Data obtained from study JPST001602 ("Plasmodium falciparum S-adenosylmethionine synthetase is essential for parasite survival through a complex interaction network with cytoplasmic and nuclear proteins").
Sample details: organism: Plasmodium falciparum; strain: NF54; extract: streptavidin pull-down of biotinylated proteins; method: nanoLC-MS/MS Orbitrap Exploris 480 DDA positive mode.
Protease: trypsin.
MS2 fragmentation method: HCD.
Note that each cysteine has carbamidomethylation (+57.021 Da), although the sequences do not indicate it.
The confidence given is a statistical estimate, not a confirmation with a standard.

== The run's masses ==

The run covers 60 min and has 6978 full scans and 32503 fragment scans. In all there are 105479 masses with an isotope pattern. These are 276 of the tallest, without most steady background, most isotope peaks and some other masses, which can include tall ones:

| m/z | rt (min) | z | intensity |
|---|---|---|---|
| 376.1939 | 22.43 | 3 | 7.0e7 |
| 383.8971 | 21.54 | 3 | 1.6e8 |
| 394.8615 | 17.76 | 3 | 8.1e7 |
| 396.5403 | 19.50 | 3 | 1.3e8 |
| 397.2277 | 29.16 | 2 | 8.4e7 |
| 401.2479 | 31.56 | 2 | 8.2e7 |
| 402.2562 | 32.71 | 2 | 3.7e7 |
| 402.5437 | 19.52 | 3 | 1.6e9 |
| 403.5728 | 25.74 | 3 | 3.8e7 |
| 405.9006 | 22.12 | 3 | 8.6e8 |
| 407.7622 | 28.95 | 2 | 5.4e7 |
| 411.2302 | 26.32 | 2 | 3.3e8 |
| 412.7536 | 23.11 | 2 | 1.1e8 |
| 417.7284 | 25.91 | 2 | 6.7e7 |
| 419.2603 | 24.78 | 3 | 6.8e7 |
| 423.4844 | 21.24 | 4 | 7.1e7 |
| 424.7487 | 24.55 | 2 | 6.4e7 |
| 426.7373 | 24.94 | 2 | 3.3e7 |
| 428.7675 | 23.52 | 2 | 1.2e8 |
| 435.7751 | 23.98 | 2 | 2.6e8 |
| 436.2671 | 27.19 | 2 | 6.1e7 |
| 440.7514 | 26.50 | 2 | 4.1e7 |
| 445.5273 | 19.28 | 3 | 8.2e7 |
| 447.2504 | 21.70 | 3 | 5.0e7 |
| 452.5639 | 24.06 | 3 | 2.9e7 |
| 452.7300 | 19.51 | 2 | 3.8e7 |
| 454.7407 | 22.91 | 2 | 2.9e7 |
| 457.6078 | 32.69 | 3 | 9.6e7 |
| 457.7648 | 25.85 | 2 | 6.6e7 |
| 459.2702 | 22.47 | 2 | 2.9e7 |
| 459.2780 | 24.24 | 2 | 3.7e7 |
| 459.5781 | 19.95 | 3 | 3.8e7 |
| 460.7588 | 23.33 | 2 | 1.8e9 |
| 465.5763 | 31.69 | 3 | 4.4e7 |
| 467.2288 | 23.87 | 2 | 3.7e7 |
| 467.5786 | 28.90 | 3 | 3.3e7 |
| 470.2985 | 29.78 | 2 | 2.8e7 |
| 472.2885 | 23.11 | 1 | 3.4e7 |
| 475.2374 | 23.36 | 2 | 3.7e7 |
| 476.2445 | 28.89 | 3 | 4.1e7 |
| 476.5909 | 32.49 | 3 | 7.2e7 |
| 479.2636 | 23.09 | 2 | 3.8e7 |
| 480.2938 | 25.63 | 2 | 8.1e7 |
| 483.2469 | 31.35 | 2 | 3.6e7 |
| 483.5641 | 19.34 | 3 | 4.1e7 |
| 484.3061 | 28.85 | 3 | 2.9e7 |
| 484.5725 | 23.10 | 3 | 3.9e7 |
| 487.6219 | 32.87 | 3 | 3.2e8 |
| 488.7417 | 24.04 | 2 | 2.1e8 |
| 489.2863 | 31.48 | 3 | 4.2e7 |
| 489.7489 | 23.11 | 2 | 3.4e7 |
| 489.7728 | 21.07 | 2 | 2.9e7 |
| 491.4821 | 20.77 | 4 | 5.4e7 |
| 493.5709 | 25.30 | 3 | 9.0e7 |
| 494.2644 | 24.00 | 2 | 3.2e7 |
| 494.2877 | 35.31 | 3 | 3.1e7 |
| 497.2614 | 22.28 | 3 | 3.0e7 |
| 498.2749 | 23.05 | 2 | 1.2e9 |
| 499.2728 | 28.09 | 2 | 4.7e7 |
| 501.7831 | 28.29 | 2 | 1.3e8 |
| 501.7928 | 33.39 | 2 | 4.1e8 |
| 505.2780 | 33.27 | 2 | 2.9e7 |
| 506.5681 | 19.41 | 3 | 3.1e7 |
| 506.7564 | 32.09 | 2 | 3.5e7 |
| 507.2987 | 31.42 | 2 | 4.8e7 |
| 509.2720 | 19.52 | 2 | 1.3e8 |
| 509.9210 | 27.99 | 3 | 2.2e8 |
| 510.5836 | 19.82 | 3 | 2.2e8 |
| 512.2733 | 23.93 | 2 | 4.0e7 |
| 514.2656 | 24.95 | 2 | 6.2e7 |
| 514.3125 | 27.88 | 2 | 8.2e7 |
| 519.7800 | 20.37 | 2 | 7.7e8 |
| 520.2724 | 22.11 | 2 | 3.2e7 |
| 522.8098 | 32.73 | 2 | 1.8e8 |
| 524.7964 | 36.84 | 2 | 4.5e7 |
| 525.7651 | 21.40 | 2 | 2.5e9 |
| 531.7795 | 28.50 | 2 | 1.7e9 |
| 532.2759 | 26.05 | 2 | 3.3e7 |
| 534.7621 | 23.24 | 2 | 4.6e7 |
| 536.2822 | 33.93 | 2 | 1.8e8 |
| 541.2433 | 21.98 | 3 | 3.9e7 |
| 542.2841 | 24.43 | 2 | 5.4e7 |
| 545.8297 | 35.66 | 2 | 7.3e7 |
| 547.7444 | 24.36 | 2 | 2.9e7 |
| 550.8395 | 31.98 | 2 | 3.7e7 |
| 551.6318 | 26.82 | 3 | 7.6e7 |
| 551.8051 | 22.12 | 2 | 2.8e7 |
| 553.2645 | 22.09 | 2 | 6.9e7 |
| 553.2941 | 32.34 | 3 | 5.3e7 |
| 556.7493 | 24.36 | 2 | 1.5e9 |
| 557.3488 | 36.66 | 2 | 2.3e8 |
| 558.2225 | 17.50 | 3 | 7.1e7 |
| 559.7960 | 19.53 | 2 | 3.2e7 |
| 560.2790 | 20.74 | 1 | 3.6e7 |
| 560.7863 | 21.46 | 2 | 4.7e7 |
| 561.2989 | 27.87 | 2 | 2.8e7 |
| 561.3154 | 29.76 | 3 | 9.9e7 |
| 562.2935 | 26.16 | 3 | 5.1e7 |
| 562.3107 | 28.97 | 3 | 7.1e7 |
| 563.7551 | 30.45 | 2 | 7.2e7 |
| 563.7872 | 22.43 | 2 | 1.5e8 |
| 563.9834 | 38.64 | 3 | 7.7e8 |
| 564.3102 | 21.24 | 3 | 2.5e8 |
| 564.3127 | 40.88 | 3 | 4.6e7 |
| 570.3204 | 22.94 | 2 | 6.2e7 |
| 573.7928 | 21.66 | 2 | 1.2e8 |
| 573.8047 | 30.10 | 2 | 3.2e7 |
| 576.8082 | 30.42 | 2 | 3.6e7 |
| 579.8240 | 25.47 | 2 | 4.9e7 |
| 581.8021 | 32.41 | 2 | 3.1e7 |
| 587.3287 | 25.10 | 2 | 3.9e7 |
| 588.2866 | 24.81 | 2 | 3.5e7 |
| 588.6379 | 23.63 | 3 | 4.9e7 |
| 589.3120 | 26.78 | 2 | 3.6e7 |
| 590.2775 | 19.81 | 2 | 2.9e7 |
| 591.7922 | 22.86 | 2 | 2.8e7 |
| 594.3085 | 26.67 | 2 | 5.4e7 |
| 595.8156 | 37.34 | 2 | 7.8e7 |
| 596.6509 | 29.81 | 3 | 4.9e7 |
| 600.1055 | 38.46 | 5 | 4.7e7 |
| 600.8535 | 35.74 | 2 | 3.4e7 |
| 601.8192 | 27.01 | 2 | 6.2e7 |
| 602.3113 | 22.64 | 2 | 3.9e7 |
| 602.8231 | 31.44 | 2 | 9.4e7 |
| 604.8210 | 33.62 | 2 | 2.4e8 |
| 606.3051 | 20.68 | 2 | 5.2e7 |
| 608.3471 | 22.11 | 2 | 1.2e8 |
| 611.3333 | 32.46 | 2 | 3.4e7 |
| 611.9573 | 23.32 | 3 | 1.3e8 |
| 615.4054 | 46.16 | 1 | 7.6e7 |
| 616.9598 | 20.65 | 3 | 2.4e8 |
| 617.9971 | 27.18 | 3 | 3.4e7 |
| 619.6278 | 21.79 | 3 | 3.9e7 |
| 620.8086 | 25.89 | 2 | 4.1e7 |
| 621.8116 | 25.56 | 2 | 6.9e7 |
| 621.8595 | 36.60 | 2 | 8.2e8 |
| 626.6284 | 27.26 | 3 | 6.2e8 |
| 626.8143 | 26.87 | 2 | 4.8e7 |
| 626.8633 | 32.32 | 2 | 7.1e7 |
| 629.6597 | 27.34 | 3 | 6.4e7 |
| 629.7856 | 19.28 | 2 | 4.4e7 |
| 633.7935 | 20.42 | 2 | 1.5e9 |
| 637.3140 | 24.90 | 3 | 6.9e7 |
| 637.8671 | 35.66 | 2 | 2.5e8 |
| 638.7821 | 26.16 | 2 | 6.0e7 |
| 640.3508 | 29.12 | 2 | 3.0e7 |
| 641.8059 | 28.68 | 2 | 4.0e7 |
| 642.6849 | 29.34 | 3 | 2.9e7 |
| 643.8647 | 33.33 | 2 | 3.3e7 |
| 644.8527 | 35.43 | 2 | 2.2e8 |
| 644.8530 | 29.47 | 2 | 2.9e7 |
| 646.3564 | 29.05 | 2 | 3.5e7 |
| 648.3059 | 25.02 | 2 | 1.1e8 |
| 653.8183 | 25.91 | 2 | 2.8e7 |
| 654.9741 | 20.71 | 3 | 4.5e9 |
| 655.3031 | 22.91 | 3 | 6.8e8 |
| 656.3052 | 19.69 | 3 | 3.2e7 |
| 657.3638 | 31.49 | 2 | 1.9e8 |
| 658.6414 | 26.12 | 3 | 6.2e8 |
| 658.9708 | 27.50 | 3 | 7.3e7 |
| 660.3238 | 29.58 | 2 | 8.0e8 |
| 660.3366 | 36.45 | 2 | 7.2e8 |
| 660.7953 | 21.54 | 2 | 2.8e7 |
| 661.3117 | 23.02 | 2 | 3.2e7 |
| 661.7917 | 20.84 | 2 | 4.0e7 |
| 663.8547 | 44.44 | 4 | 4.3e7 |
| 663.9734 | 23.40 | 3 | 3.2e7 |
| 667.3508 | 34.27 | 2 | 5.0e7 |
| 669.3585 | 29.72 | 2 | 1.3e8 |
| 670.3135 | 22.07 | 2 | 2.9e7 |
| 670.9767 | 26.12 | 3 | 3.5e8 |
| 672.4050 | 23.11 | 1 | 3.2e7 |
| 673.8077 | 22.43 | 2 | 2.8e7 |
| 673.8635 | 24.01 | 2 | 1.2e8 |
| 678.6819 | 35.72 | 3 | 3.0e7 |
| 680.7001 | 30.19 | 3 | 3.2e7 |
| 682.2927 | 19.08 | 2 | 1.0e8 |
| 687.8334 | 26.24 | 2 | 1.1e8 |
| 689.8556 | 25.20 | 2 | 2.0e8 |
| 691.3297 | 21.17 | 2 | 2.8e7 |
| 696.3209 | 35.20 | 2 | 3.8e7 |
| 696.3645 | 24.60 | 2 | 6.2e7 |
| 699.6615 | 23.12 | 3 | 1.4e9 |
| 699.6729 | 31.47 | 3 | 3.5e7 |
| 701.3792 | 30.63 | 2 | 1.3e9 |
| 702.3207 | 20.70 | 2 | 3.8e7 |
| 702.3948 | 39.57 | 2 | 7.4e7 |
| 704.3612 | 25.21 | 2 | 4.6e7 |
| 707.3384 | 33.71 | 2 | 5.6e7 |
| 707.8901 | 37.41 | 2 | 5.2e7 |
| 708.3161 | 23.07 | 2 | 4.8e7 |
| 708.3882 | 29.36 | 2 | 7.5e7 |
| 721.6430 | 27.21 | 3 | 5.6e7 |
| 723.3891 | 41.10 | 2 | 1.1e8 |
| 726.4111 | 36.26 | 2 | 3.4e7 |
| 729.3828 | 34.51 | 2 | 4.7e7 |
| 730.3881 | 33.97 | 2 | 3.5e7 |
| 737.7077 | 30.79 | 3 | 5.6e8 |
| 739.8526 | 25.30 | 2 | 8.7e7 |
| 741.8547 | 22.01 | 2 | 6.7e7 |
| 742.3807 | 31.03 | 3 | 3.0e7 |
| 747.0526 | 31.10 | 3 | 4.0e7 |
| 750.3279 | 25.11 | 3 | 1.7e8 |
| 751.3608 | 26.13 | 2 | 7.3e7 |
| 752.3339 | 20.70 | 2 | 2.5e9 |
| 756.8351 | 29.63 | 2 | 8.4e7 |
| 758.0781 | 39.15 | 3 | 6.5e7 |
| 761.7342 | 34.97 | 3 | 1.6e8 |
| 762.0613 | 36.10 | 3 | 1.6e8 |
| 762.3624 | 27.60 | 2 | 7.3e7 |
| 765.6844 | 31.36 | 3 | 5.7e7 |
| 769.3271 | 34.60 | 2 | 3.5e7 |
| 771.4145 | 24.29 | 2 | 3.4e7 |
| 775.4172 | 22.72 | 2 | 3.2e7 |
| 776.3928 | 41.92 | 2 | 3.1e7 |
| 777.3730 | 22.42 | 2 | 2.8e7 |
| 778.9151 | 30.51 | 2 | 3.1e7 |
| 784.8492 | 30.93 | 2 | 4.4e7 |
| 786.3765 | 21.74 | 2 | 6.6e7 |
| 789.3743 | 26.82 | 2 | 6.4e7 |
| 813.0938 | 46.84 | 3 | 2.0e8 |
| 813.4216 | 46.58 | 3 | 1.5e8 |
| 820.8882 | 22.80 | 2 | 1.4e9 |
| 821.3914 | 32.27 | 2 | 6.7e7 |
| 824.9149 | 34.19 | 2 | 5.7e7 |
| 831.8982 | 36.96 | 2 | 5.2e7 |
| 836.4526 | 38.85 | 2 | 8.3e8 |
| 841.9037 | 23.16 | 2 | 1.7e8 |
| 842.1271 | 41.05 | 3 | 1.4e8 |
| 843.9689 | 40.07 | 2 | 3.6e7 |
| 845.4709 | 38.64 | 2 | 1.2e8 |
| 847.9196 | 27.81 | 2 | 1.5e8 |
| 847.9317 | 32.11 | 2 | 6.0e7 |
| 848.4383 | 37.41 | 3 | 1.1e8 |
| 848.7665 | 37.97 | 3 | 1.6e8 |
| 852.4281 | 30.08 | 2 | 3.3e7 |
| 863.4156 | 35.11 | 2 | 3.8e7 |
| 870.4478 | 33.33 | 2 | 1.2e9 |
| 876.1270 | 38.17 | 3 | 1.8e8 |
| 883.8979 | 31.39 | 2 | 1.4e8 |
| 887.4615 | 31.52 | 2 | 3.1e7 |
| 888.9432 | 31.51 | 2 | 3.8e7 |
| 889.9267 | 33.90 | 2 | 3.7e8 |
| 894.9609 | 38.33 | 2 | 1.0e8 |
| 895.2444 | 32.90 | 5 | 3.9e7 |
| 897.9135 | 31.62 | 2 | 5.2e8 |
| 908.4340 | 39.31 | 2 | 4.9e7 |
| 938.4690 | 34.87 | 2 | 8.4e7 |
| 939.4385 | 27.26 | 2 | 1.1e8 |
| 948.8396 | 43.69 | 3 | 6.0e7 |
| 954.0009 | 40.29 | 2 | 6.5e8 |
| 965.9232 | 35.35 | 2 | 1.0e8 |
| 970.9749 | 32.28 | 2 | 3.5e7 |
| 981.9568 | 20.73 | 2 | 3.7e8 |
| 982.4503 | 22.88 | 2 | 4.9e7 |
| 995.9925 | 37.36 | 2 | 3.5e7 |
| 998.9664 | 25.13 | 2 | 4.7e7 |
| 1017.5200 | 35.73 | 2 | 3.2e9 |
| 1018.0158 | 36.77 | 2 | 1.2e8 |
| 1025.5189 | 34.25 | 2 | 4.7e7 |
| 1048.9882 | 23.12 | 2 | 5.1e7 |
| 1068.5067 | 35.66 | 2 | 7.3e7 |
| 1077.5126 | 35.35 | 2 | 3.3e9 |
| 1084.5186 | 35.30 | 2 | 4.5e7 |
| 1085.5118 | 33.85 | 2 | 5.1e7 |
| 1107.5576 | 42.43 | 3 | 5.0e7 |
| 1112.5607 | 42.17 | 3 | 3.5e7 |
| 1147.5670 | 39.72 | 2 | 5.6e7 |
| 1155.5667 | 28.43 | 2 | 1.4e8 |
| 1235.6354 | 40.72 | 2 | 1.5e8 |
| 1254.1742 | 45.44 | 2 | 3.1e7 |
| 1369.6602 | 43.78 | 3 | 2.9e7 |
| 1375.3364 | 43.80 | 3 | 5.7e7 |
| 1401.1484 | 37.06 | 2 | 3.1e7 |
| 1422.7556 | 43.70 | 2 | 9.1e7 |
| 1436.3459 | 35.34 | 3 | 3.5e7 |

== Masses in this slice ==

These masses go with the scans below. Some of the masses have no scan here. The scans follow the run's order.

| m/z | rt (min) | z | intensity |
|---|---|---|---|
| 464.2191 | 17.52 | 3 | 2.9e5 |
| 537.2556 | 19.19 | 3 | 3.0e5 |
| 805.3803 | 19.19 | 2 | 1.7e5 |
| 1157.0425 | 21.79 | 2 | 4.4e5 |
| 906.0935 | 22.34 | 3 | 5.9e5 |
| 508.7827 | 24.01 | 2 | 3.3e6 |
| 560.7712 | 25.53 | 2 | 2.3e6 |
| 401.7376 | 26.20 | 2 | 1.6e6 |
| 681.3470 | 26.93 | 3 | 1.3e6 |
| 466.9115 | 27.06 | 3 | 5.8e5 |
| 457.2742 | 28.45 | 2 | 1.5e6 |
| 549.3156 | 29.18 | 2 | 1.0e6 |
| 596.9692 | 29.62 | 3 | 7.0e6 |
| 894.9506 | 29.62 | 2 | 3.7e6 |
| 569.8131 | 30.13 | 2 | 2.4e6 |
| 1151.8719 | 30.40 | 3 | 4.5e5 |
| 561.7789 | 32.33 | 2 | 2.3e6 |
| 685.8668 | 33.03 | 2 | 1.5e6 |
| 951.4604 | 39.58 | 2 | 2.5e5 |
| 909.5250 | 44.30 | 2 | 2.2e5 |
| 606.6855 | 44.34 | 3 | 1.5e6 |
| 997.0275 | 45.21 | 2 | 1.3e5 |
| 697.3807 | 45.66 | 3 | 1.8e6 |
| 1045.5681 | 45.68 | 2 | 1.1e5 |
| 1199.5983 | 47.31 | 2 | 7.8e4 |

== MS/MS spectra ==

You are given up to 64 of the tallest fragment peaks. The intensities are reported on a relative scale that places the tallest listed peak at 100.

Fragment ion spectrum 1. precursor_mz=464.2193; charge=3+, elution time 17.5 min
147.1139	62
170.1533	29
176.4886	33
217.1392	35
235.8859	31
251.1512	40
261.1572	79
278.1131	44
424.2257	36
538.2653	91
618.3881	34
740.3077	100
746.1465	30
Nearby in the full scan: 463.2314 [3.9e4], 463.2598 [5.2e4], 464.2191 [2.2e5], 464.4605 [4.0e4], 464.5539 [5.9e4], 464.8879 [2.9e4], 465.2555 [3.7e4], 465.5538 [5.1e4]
Sequences that fit:
#1 MIHENDINYNK (confidence 99%)
Ions assigned: 147.1139 y1 | 217.1392 a2 | 251.1512 internal IH | 261.1572 y2 | 278.1131 internal NY | 424.2257 y3 | 538.2653 y4 | 740.3077 b6

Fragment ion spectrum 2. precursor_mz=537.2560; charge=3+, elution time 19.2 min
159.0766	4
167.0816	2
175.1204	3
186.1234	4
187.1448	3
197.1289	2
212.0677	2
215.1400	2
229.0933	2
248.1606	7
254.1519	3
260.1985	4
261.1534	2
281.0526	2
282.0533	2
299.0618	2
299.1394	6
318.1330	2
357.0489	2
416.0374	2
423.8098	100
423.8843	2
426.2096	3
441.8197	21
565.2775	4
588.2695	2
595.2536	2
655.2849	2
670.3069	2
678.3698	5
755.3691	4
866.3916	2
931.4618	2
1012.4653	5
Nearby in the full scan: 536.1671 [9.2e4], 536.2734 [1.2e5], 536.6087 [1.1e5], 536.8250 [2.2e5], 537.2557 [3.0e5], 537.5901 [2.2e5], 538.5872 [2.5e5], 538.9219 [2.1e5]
Sequences that fit:
#1 GTIYYEQNEHDIK (confidence 90%)
Ions assigned: 159.0766 b2 | 254.1519 b3-H2O | 260.1985 y2 | 588.2695 y9++ | 755.3691 y6 | 866.3916 y7-NH3 | 1012.4653 y8

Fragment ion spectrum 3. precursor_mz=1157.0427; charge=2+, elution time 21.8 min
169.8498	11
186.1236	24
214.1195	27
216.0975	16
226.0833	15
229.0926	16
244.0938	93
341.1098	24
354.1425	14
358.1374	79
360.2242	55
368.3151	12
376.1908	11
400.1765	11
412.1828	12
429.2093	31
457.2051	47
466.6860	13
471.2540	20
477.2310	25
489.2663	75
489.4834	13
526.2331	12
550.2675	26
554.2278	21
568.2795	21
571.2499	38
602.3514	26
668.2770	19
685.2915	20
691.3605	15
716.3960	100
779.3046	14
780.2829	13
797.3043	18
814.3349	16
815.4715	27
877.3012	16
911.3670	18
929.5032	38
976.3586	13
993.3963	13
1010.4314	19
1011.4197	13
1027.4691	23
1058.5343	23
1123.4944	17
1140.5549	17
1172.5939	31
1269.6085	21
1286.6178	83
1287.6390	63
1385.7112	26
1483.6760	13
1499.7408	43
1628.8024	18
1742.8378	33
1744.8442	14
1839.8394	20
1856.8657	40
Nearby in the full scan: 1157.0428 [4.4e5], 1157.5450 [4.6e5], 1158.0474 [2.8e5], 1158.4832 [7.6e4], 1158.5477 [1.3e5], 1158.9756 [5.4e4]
Sequences that fit:
#1 NENVNNENVNNENVNIENVK (confidence 99%)
Ions assigned: 186.1236 internal NV-CO | 214.1195 internal NV | 216.0975 a2 | 226.0833 b2-H2O | 229.0926 internal NN | 244.0938 b2 | 341.1098 b3-NH3 | 358.1374 b3 | 360.2242 y3 | 429.2093 a4 | 457.2051 b4 | 471.2540 y4-H2O | 489.2663 y4 | 554.2278 b5-NH3 | 571.2499 b5 | 602.3514 y5 | 685.2915 b6 | 716.3960 y6 | 797.3043 b7-NH3 | 814.3349 b7 | 815.4715 y7 | 929.5032 y8 | 1010.4314 b9-NH3 | 1058.5343 y9 | 1123.4944 b10-H2O | 1172.5939 y10 | 1269.6085 y11-NH3 | 1286.6178 y11 | 1385.7112 y12 | 1499.7408 y13 | 1628.8024 y14 | 1742.8378 y15 | 1839.8394 y16-NH3 | 1856.8657 y16

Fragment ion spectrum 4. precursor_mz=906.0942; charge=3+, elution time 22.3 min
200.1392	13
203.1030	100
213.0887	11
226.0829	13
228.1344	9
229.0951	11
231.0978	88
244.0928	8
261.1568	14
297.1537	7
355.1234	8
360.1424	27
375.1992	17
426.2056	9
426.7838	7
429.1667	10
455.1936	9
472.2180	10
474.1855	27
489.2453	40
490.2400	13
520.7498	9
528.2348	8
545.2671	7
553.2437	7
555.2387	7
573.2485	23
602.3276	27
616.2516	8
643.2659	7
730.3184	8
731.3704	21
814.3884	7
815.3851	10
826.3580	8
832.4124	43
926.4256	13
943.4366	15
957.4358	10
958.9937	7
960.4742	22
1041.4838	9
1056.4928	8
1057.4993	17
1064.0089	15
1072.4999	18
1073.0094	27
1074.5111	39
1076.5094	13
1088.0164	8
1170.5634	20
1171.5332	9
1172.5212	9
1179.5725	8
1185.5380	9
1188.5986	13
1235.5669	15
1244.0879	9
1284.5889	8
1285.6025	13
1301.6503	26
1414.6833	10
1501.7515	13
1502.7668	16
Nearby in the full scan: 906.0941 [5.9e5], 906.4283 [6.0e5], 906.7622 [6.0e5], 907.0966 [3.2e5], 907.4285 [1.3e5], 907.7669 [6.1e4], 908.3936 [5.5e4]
Sequences that fit:
#1 TEENVNNYNHSININQTEINNNK (confidence 99%)
Ions assigned: 200.1392 internal IN-CO | 203.1030 a2 | 213.0887 b2-H2O | 226.0829 internal EN-H2O | 228.1344 internal IN | 229.0951 internal NN | 231.0978 b2 | 244.0928 internal EN | 261.1568 y2 | 360.1424 b3 | 375.1992 y3 | 472.2180 y4-NH3 | 474.1855 b4 | 489.2453 y4 | 555.2387 b5-H2O | 573.2485 b5 | 602.3276 y5 | 643.2659 b11-NH3++ | 731.3704 y6 | 815.3851 y7-NH3 | 832.4124 y7 | 943.4366 y8-NH3 | 960.4742 y8 | 1056.4928 y9-H2O | 1057.4993 y9-NH3 | 1064.0089 y18-NH3++ | 1072.4999 y18++ | 1073.0094 y18++ M+1 | 1074.5111 y9 | 1170.5634 y10-NH3 | 1171.5332 b20++ | 1285.6025 b22++ | 1301.6503 y11 | 1501.7515 y13 | 1502.7668 y13 M+1

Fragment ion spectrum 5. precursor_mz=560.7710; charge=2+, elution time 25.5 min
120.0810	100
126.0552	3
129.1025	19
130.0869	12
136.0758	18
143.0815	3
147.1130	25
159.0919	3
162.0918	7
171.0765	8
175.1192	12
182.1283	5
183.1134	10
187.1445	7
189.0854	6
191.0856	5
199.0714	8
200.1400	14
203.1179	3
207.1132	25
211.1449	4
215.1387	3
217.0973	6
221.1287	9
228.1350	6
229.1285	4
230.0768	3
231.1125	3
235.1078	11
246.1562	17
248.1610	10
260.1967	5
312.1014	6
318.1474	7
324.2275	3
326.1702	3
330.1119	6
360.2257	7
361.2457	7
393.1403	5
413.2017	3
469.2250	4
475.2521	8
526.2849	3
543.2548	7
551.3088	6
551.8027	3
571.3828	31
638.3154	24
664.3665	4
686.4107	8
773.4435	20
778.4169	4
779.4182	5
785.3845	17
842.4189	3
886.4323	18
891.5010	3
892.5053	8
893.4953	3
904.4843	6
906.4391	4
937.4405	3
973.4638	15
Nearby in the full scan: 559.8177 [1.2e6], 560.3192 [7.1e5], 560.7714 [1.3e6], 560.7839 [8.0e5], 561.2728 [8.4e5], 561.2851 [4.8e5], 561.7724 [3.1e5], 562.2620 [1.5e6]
Sequences that fit:
#1 FSTFYDNVK (confidence 99%)
Ions assigned: 120.0810 immonium F | 129.1025 y1-H2O | 130.0869 y1-NH3 | 136.0758 immonium Y | 147.1130 y1 | 171.0765 internal ST-H2O | 189.0854 internal ST | 207.1132 a2 | 217.0973 b2-H2O | 230.0768 internal DN | 235.1078 b2 | 318.1474 b3-H2O | 360.2257 y3 | 393.1403 internal YDN | 475.2521 y4 | 638.3154 y5 | 785.3845 y6 | 886.4323 y7 | 973.4638 y8

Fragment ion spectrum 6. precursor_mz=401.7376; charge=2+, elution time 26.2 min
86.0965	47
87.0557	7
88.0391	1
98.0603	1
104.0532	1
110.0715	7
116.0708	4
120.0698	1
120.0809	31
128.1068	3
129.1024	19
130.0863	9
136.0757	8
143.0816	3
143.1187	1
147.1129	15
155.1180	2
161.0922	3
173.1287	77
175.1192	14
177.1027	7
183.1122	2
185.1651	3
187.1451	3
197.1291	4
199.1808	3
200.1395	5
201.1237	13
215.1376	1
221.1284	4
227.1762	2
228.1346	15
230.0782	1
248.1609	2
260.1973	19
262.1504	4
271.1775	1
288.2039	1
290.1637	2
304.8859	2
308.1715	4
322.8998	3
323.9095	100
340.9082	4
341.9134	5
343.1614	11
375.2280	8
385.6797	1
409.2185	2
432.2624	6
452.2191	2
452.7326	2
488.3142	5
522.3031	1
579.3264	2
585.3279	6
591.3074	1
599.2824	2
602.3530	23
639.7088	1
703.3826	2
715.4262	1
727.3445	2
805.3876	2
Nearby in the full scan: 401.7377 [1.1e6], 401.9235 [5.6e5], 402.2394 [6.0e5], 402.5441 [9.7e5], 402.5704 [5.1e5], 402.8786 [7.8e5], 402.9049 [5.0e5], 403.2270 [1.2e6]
Sequences that fit:
#1 SLNLDIK (confidence 50%)
#2 SINIDIK (confidence 50%)
Leucine and isoleucine cannot be told apart here.
Ions assigned, taking the likeliest candidate: 86.0965 immonium L/I | 87.0557 immonium N | 88.0391 immonium D | 129.1024 y1-H2O | 130.0863 y1-NH3 | 147.1129 y1 | 173.1287 a2 | 183.1122 b2-H2O | 200.1395 internal LN-CO | 201.1237 b2 | 228.1346 internal LN | 260.1973 y2 | 343.1614 internal NLD | 375.2280 y3 | 488.3142 y4 | 585.3279 y5-NH3 | 602.3530 y5

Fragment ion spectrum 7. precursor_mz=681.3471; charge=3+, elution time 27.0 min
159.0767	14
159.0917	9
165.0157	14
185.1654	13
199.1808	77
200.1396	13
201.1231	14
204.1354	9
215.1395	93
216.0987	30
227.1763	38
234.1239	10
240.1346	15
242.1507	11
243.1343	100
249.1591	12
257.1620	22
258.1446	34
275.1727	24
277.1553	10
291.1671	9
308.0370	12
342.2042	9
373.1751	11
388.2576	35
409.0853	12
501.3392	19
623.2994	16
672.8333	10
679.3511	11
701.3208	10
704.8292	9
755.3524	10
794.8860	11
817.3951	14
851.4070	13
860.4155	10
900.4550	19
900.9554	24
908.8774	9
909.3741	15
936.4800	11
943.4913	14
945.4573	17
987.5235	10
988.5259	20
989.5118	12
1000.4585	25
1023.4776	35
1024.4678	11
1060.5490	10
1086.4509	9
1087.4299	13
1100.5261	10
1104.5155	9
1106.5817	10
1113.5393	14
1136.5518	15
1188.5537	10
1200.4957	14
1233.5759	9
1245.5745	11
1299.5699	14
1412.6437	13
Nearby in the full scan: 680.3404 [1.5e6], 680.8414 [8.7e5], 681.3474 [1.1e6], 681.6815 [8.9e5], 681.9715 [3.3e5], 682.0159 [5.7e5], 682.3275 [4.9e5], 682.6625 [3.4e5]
Sequences that fit:
#1 IEVIDDHNYNDNVIIQK (confidence 90%)
Ions assigned: 215.1395 a2 | 243.1343 b2 | 257.1620 y2-H2O | 258.1446 y2-NH3 | 275.1727 y2 | 342.2042 b3 | 388.2576 y3 | 501.3392 y4 | 679.3511 y11++ | 900.4550 y15++ | 900.9554 y15++ M+1 | 1106.5817 y9

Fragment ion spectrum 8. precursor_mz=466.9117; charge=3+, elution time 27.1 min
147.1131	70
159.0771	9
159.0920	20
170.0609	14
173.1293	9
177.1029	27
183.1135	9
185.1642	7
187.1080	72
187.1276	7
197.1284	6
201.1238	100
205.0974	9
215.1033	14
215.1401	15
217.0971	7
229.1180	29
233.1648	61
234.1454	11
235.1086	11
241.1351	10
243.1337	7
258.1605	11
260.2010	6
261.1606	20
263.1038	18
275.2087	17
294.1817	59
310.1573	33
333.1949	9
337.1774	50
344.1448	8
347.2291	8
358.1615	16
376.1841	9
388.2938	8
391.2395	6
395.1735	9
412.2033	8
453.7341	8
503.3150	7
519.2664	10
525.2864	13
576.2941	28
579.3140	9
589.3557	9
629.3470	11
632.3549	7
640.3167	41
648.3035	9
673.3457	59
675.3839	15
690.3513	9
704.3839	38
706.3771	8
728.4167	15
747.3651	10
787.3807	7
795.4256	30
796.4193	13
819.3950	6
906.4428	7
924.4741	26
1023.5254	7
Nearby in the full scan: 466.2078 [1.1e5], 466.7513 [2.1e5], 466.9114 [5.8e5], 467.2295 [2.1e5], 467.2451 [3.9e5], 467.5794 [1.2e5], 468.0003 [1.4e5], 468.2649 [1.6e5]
Sequences that fit:
#1 LFDVEYEDIKK (confidence 99%)
Ions assigned: 147.1131 y1 | 233.1648 a2 | 261.1606 b2 | 275.2087 y2 | 344.1448 internal DVE | 358.1615 internal EDI | 376.1841 b3 | 388.2938 y3 | 453.7341 y7-H2O++ | 503.3150 y4 | 632.3549 y5 | 795.4256 y6 | 906.4428 y7-H2O | 924.4741 y7 | 1023.5254 y8

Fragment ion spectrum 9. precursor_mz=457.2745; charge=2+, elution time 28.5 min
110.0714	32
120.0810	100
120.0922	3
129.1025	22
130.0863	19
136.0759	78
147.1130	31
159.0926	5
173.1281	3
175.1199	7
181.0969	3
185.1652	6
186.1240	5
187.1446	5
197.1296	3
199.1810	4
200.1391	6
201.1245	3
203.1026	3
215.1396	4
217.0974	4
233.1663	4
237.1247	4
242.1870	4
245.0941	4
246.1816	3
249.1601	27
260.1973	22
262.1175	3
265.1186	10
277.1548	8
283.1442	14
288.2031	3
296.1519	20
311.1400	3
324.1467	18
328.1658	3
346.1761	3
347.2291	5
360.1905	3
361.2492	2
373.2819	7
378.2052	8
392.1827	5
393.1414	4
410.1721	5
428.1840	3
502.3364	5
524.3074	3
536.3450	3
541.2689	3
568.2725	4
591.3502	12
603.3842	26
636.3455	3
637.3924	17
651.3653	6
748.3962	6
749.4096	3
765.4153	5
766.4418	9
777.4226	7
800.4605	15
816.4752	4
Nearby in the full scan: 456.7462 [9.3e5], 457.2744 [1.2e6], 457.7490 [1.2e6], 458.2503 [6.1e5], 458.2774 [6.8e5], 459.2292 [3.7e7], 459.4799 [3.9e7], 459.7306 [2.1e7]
Sequences that fit:
#1 IYTYILK (confidence 50%)
#2 IYTYIIK (confidence 50%)
Leucine and isoleucine cannot be told apart here.
Ions assigned, taking the likeliest candidate: 129.1025 y1-H2O | 130.0863 y1-NH3 | 136.0759 immonium Y | 147.1130 y1 | 242.1870 y2-H2O | 249.1601 a2 | 260.1973 y2 | 277.1548 b2 | 360.1905 b3-H2O | 373.2819 y3 | 378.2052 b3 | 410.1721 internal YTY-H2O | 428.1840 internal YTY | 536.3450 y4 | 541.2689 b4 | 636.3455 b5-H2O | 637.3924 y5 | 800.4605 y6

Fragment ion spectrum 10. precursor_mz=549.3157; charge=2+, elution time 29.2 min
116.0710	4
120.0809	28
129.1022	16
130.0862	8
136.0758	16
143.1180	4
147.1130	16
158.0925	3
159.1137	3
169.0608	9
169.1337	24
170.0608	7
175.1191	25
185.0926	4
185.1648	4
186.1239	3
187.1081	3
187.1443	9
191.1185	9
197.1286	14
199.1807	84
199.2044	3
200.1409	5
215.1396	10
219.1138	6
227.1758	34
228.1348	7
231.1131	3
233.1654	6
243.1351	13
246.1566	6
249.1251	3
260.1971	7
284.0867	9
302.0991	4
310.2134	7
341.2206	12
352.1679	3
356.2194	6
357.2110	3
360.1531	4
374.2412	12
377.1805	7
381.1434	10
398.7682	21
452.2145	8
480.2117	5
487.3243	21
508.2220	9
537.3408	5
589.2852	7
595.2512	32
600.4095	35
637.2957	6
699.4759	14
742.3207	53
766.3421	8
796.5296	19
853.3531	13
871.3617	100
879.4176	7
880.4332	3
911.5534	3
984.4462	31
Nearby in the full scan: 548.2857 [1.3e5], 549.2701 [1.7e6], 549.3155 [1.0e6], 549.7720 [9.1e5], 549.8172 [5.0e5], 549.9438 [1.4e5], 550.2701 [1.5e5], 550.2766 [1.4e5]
Sequences that fit:
#1 EGDPVIINIK (confidence 99%)
Ions assigned: 129.1022 y1-H2O | 130.0862 y1-NH3 | 147.1130 y1 | 169.0608 b2-H2O | 260.1971 y2 | 284.0867 b3-H2O | 302.0991 b3 | 310.2134 internal PVI | 341.2206 internal IIN | 357.2110 y3-NH3 | 374.2412 y3 | 381.1434 b4-H2O | 398.7682 y7++ | 480.2117 b5-H2O | 487.3243 y4 | 537.3408 internal PVIIN | 600.4095 y5 | 699.4759 y6 | 796.5296 y7 | 911.5534 y8

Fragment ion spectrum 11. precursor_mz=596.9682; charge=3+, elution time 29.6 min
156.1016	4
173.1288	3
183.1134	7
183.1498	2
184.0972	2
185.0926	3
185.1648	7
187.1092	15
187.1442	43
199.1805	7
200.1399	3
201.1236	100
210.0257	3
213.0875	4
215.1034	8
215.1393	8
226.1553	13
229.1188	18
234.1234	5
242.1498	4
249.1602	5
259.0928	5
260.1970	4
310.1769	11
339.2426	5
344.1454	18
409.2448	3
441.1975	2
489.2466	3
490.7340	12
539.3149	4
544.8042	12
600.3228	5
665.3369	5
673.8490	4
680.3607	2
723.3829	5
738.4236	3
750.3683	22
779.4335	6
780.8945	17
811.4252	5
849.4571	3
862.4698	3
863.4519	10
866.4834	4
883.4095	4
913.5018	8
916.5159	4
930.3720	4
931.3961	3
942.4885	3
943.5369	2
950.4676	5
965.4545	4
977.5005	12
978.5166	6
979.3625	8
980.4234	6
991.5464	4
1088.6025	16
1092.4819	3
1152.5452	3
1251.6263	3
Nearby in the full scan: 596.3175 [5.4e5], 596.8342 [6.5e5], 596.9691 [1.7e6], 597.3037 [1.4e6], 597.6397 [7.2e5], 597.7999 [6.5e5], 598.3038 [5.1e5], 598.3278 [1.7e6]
Sequences that fit:
#1 DLDVEEPKLPEDVYK (confidence 99%)
Ions assigned: 187.1092 internal DV-CO | 201.1236 a2 | 215.1034 internal DV | 226.1553 internal PK | 229.1188 b2 | 259.0928 internal EE | 310.1769 y2 | 339.2426 internal PKL | 344.1454 b3 | 409.2448 y3 | 441.1975 internal PEDV | 544.8042 y9++ | 600.3228 y10-H2O++ | 665.3369 y11-NH3++ | 673.8490 y11++ | 680.3607 internal PKLPED | 723.3829 y12++ | 750.3683 y6 | 780.8945 y13++ | 863.4519 y7 | 991.5464 y8 | 1088.6025 y9

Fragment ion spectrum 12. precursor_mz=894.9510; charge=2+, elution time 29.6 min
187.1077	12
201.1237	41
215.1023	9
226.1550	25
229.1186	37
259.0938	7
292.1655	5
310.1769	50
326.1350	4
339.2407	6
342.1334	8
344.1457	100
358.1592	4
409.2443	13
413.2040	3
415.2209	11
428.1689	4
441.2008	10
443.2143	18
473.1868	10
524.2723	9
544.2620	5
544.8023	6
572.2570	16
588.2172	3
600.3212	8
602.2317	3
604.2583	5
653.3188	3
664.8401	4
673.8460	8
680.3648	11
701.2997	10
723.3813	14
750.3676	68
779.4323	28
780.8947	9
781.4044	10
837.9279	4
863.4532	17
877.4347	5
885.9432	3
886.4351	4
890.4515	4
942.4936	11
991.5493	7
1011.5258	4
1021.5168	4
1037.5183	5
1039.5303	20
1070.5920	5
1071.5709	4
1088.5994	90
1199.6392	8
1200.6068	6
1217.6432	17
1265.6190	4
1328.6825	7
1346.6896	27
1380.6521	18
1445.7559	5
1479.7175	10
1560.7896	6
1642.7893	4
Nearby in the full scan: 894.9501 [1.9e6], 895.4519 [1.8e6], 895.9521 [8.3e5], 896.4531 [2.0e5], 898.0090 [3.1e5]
Same neutral mass as scan 11, at another charge and at about the same time. The peaks in common include scan 11's y6, y7, y8, y9, y9++, y11++, y12++ and y13++.
Sequences that fit:
#1 DLDVEEPKLPEDVYK (confidence 99%)
Ions assigned: 187.1077 internal DV-CO | 201.1237 a2 | 215.1023 internal DV | 226.1550 internal PK | 229.1186 b2 | 259.0938 internal EE | 292.1655 y2-H2O | 310.1769 y2 | 326.1350 b3-H2O | 339.2407 internal PKL | 344.1457 b3 | 358.1592 internal VEE | 409.2443 y3 | 415.2209 a4 | 441.2008 internal PEDV | 443.2143 b4 | 473.1868 internal DVEE | 524.2723 y4 | 544.2620 a5 | 544.8023 y9++ | 572.2570 b5 | 600.3212 y10-H2O++ | 604.2583 internal PEDVY | 653.3188 y5 | 664.8401 y11-H2O++ | 673.8460 y11++ | 680.3648 internal PKLPED | 701.2997 b6 | 723.3813 y12++ | 750.3676 y6 | 780.8947 y13++ | 863.4532 y7 | 885.9432 precursor-H2O++ | 886.4351 precursor-NH3++ | 991.5493 y8 | 1021.5168 b9-H2O | 1039.5303 b9 | 1070.5920 y9-H2O | 1071.5709 y9-NH3 | 1088.5994 y9 | 1199.6392 y10-H2O | 1200.6068 y10-NH3 | 1217.6432 y10 | 1265.6190 b11 | 1328.6825 y11-H2O | 1346.6896 y11 | 1380.6521 b12 | 1445.7559 y12 | 1479.7175 b13 | 1560.7896 y13 | 1642.7893 b14

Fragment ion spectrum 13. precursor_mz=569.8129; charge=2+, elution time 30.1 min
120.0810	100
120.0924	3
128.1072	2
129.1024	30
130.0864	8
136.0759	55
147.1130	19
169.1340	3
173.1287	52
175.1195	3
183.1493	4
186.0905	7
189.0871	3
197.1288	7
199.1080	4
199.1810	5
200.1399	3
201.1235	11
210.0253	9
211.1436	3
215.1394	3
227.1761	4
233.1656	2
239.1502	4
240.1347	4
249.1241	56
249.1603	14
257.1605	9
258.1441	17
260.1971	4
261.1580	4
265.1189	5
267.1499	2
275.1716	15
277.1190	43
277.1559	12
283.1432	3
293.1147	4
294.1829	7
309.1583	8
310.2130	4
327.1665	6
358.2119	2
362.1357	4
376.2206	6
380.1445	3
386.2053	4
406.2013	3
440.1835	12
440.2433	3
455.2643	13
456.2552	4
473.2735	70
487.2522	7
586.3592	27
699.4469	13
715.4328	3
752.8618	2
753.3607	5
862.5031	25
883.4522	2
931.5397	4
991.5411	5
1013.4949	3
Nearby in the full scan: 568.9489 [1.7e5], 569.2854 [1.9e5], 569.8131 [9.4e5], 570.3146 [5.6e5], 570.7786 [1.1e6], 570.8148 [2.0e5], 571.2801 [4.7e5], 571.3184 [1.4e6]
Sequences that fit:
#1 FEYLLPTQK (confidence 99%)
Ions assigned: 120.0810 immonium F | 129.1024 y1-H2O | 130.0864 y1-NH3 | 136.0759 immonium Y | 147.1130 y1 | 183.1493 internal LP-CO | 199.1080 internal PT | 199.1810 internal LL-CO | 211.1436 internal LP | 227.1761 internal LL | 249.1241 a2 | 249.1603 internal YL-CO | 257.1605 y2-H2O | 258.1441 y2-NH3 | 265.1189 internal EY-CO | 275.1716 y2 | 277.1190 b2 | 277.1559 internal YL | 293.1147 internal EY | 309.1583 internal PTQ-H2O | 327.1665 internal PTQ | 358.2119 y3-H2O | 376.2206 y3 | 406.2013 internal EYL | 440.1835 b3 | 455.2643 y4-H2O | 473.2735 y4 | 586.3592 y5 | 699.4469 y6 | 862.5031 y7 | 991.5411 y8

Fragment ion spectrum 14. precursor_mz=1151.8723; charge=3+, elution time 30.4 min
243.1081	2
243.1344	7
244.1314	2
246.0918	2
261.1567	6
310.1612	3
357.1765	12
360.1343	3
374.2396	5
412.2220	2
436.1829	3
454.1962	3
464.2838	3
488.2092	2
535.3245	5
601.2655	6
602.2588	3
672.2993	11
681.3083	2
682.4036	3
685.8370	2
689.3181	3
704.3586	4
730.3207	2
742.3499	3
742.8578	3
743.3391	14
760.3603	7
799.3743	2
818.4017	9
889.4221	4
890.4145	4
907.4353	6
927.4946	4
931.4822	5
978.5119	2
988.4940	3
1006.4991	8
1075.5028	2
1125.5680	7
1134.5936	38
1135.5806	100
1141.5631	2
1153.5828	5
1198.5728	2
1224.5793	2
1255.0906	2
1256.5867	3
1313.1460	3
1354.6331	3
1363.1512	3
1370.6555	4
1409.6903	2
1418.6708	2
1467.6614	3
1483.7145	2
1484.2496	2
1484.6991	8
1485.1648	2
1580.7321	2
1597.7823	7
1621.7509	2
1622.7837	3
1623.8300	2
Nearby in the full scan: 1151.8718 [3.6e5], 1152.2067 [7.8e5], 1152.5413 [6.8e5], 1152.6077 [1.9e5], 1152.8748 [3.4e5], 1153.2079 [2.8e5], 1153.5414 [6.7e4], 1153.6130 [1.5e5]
Sequences that fit:
#1 IENMNQTNNDLNNNNIINNMGHINTNDLNK (confidence 99%)
Ions assigned: 243.1344 b2 | 244.1314 y2-NH3 | 261.1567 y2 | 357.1765 b3 | 360.1343 internal NMN | 374.2396 y3 | 488.2092 b4 | 602.2588 b5 | 685.8370 y12++ | 704.3586 y6 | 730.3207 b6 | 742.8578 y13++ | 818.4017 y7 | 931.4822 y8 | 1075.5028 y19-NH3++ | 1125.5680 y10 | 1255.0906 y22++ | 1256.5867 y11 | 1370.6555 y12 | 1467.6614 y13-NH3 | 1483.7145 y26++ | 1484.6991 y13 | 1580.7321 y14-NH3 | 1597.7823 y14

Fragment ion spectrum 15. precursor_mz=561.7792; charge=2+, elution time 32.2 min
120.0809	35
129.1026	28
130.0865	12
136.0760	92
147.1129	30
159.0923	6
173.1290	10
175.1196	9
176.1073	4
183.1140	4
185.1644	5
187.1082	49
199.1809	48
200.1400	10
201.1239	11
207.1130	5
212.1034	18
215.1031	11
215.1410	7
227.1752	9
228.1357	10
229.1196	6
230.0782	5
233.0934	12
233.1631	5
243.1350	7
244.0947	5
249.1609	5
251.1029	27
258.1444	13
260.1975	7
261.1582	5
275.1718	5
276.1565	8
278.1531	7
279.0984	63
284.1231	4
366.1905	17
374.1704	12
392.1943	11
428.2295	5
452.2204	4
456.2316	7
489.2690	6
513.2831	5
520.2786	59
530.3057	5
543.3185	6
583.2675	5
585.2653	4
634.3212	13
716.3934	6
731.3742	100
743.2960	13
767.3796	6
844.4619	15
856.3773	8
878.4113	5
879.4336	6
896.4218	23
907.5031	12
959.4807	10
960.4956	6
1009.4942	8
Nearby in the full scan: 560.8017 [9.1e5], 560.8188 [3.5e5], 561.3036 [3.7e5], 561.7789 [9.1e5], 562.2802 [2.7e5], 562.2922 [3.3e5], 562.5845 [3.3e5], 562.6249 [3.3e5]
Sequences that fit:
#1 YDIPNPFEK (confidence 99%)
Ions assigned: 120.0809 immonium F | 129.1026 y1-H2O | 130.0865 y1-NH3 | 136.0760 immonium Y | 147.1129 y1 | 201.1239 internal DI-CO | 212.1034 internal PN | 229.1196 internal DI | 251.1029 a2 | 258.1444 y2-H2O | 276.1565 y2 | 279.0984 b2 | 366.1905 y6++ | 374.1704 b3-H2O | 520.2786 y4 | 585.2653 b5-H2O | 634.3212 y5 | 731.3742 y6 | 844.4619 y7 | 959.4807 y8

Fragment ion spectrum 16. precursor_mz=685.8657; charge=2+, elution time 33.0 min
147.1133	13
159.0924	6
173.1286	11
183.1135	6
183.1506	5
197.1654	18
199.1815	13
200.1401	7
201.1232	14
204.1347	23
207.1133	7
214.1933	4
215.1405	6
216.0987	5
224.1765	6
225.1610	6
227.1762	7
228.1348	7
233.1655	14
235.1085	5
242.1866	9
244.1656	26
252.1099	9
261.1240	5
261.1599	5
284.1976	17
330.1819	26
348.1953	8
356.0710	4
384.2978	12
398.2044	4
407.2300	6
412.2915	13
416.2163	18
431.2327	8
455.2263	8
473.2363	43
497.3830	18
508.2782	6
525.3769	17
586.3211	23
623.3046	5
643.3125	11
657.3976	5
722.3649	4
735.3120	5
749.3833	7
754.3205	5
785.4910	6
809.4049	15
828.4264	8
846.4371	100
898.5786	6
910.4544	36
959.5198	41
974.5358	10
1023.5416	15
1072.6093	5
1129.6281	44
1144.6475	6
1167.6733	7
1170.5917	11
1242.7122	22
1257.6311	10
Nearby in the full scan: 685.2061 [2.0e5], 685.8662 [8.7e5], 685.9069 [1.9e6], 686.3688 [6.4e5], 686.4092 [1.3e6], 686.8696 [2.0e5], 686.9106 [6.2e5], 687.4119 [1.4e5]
Sequences that fit:
#1 ISFLTSVDTYPK (confidence 99%)
Ions assigned: 147.1133 y1 | 173.1286 a2 | 183.1135 b2-H2O | 201.1232 b2 | 244.1656 y2 | 330.1819 b3-H2O | 348.1953 b3 | 407.2300 y3 | 508.2782 y4 | 623.3046 y5 | 722.3649 y6 | 809.4049 y7 | 910.4544 y8 | 1023.5416 y9 | 1257.6311 y11
Probably co-isolated: KLGILPYLGPDGK, 2+, precursor 685.91. Ions: 204.1347 y2 | 242.1866 b2 | 412.2915 b4 | 416.2163 y4 | 473.2363 y5 | 525.3769 b5 | 586.3211 y6 | 749.3833 y7 | 785.4910 b7 | 846.4371 y8 | 898.5786 b8 | 959.5198 y9 | 1072.6093 y10 | 1129.6281 y11 | 1167.6733 b11 | 1242.7122 y12

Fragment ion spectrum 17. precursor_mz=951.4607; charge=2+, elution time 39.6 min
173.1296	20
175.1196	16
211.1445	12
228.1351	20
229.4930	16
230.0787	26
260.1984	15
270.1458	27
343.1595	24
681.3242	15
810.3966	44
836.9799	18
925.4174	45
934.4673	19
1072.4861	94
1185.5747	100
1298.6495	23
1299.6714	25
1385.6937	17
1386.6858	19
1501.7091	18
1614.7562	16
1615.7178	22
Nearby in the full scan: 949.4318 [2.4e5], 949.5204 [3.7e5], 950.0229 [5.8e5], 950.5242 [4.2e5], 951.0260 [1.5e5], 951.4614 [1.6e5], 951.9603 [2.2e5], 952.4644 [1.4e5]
Sequences that fit:
#1 SSINDSIIFDLNYMNR (confidence 99%)
Ions assigned: 175.1196 y1 | 228.1351 internal IN | 230.0787 internal ND | 270.1458 b3-H2O | 343.1595 internal IND | 810.3966 y6 | 925.4174 y7 | 1072.4861 y8 | 1185.5747 y9 | 1298.6495 y10 | 1385.6937 y11 | 1386.6858 y11 M+1 | 1614.7562 y13

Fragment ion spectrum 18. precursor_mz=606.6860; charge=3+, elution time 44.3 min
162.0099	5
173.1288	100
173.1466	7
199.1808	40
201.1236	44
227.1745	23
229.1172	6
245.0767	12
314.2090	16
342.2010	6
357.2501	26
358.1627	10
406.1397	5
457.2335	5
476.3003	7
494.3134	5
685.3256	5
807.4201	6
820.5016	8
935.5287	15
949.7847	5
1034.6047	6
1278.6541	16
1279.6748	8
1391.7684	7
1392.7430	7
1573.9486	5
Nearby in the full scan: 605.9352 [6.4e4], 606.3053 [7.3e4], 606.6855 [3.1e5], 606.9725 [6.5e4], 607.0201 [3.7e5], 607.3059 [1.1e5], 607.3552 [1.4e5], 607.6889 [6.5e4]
Sequences that fit:
#1 SILLIDEVDNVLHPLK (confidence 99%)
Ions assigned: 173.1288 a2 | 199.1808 internal IL-CO | 201.1236 b2 | 227.1745 internal IL | 229.1172 internal ID | 245.0767 internal DE | 314.2090 b3 | 342.2010 internal LID | 357.2501 y3 | 358.1627 internal IDE | 457.2335 internal IDEV | 476.3003 y4-H2O | 494.3134 y4 | 820.5016 y7 | 935.5287 y8 | 1034.6047 y9 | 1278.6541 y11 | 1391.7684 y12

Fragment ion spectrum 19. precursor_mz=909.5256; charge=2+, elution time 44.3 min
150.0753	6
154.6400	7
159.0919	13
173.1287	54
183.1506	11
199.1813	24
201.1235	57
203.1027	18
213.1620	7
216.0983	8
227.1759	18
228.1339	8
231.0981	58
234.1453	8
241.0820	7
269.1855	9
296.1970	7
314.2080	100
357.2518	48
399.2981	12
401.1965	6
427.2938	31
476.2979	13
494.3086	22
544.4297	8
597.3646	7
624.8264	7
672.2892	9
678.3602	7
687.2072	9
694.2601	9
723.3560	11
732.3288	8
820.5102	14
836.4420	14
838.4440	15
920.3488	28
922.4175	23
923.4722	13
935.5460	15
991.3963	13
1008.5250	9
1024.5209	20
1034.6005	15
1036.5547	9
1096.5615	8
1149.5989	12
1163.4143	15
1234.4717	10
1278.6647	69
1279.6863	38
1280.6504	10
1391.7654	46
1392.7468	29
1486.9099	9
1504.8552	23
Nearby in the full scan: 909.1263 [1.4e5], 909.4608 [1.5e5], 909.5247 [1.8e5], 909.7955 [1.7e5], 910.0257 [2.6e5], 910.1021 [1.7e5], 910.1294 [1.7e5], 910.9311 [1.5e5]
Same neutral mass as scan 18, at another charge and at about the same time. Recurring here: that scan's b3, y3, y4, y7, y8, y9, y11 and y12.
Sequences that fit:
#1 SILLIDEVDNVLHPLK (confidence 99%)
Ions assigned: 173.1287 a2 | 199.1813 internal IL-CO | 201.1235 b2 | 213.1620 internal VL | 227.1759 internal IL | 296.1970 b3-H2O | 314.2080 b3 | 357.2518 y3 | 399.2981 a4 | 427.2938 b4 | 476.2979 y4-H2O | 494.3086 y4 | 820.5102 y7 | 935.5460 y8 | 1034.6005 y9 | 1278.6647 y11 | 1391.7654 y12 | 1504.8552 y13
Probably co-isolated: TEIPNFNHLLSIIAGDAPEDDDDSK, 3+, precursor 909.43. Ions: 231.0981 b2 | 234.1453 y2 | 694.2601 y6 | 920.3488 y8 | 991.3963 y9 | 1234.4717 y12

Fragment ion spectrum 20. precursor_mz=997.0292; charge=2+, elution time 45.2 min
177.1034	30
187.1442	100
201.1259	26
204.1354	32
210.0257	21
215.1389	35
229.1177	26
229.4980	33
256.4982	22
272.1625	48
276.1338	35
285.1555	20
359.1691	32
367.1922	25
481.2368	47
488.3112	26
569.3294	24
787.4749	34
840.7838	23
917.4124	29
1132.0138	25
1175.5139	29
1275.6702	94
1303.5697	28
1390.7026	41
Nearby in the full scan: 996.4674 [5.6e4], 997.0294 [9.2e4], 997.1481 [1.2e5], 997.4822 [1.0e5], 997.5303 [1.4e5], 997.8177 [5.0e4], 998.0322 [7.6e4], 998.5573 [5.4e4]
Sequences that fit:
#1 TIGFALDPNNYWIEIVK (confidence 90%)
Ions assigned: 187.1442 a2 | 201.1259 internal LD-CO | 215.1389 b2 | 229.1177 internal LD | 272.1625 b3 | 276.1338 internal GFA | 488.3112 y4 | 787.4749 y6 | 1275.6702 y10 | 1390.7026 y11

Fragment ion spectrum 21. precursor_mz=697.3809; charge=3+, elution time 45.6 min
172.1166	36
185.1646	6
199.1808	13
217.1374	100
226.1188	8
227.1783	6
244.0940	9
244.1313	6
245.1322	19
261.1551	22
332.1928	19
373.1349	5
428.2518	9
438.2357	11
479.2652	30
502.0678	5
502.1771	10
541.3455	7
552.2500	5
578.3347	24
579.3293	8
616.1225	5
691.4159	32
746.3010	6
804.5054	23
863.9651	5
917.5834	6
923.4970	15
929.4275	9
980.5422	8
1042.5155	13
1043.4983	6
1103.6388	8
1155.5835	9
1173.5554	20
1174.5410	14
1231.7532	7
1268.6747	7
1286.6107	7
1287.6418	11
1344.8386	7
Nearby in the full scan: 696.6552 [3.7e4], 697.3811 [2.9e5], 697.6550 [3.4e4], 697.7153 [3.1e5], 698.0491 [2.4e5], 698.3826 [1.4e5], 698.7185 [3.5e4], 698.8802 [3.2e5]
Sequences that fit:
#1 MINEEELKDAIILVFANK (confidence 99%)
Ions assigned: 217.1374 a2 | 244.0940 internal NE | 244.1313 y2-NH3 | 245.1322 b2 | 261.1551 y2 | 332.1928 y3 | 373.1349 internal NEE | 428.2518 internal LKDA | 479.2652 y4 | 502.1771 internal NEEE | 578.3347 y5 | 691.4159 y6 | 746.3010 b6 | 804.5054 y7 | 917.5834 y8 | 923.4970 y16++ | 1103.6388 y10 | 1173.5554 b10 | 1231.7532 y11 | 1286.6107 b11 | 1344.8386 y12

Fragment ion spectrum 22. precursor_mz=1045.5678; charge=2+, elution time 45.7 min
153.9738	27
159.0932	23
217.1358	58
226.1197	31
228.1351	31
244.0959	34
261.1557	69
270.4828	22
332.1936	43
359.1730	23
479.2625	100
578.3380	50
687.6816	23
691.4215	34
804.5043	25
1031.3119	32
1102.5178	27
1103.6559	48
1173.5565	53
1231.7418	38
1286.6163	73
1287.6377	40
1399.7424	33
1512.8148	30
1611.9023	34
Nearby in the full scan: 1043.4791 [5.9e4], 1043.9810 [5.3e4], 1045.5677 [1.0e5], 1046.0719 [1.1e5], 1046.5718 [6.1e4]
The same neutral mass as scan 21, in a different charge state and at about the same time. Shared peaks include that scan's y2, y3, y4, y5, y6, y7, y10 and y11.
Sequences that fit:
#1 MINEEELKDAIILVFANK (confidence 99%)
Ions assigned: 217.1358 a2 | 228.1351 internal IN | 244.0959 internal NE | 261.1557 y2 | 332.1936 y3 | 359.1730 b3 | 479.2625 y4 | 578.3380 y5 | 691.4215 y6 | 804.5043 y7 | 1102.5178 b9 | 1103.6559 y10 | 1173.5565 b10 | 1231.7418 y11 | 1286.6163 b11 | 1399.7424 b12 | 1512.8148 b13 | 1611.9023 b14

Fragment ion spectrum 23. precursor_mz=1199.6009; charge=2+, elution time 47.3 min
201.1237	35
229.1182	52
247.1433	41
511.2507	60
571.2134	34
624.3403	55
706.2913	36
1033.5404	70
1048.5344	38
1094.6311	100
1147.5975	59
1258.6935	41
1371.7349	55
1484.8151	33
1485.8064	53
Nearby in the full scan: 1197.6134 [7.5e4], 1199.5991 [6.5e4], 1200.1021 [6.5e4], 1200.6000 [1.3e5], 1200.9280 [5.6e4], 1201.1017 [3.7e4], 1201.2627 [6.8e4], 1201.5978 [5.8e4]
Sequences that fit:
#1 DIMNNYYINYPILFLSNYK (confidence 90%)
Ions assigned: 201.1237 a2 | 229.1182 b2 | 511.2507 y4 | 571.2134 b5-NH3 | 624.3403 y5 | 1094.6311 y9 | 1371.7349 y11 | 1484.8151 y12 | 1485.8064 y12 M+1

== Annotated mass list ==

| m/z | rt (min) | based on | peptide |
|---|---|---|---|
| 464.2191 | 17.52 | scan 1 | MIHENDINYNK |
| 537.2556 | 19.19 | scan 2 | GTIYYEQNEHDIK |
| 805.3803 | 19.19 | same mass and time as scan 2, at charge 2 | GTIYYEQNEHDIK |
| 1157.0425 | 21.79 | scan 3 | NENVNNENVNNENVNIENVK |
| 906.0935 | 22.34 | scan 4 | TEENVNNYNHSININQTEINNNK |
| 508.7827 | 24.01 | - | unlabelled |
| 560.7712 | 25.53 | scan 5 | FSTFYDNVK |
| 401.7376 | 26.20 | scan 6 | SLNLDIK (I or L uncertain) |
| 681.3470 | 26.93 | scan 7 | IEVIDDHNYNDNVIIQK |
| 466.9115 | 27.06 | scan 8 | LFDVEYEDIKK |
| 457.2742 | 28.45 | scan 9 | IYTYILK (I or L uncertain) |
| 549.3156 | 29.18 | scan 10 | EGDPVIINIK |
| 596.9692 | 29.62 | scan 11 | DLDVEEPKLPEDVYK |
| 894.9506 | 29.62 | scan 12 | DLDVEEPKLPEDVYK |
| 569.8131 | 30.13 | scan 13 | FEYLLPTQK |
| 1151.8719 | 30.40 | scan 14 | IENMNQTNNDLNNNNIINNMGHINTNDLNK |
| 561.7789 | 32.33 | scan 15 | YDIPNPFEK |
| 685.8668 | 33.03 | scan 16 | ISFLTSVDTYPK |
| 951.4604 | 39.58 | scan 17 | SSINDSIIFDLNYMNR |
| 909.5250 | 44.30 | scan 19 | SILLIDEVDNVLHPLK |
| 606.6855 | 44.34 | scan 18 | SILLIDEVDNVLHPLK |
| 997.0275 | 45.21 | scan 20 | TIGFALDPNNYWIEIVK |
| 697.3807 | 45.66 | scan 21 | MINEEELKDAIILVFANK |
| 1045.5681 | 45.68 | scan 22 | MINEEELKDAIILVFANK |
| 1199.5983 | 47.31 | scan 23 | DIMNNYYINYPILFLSNYK |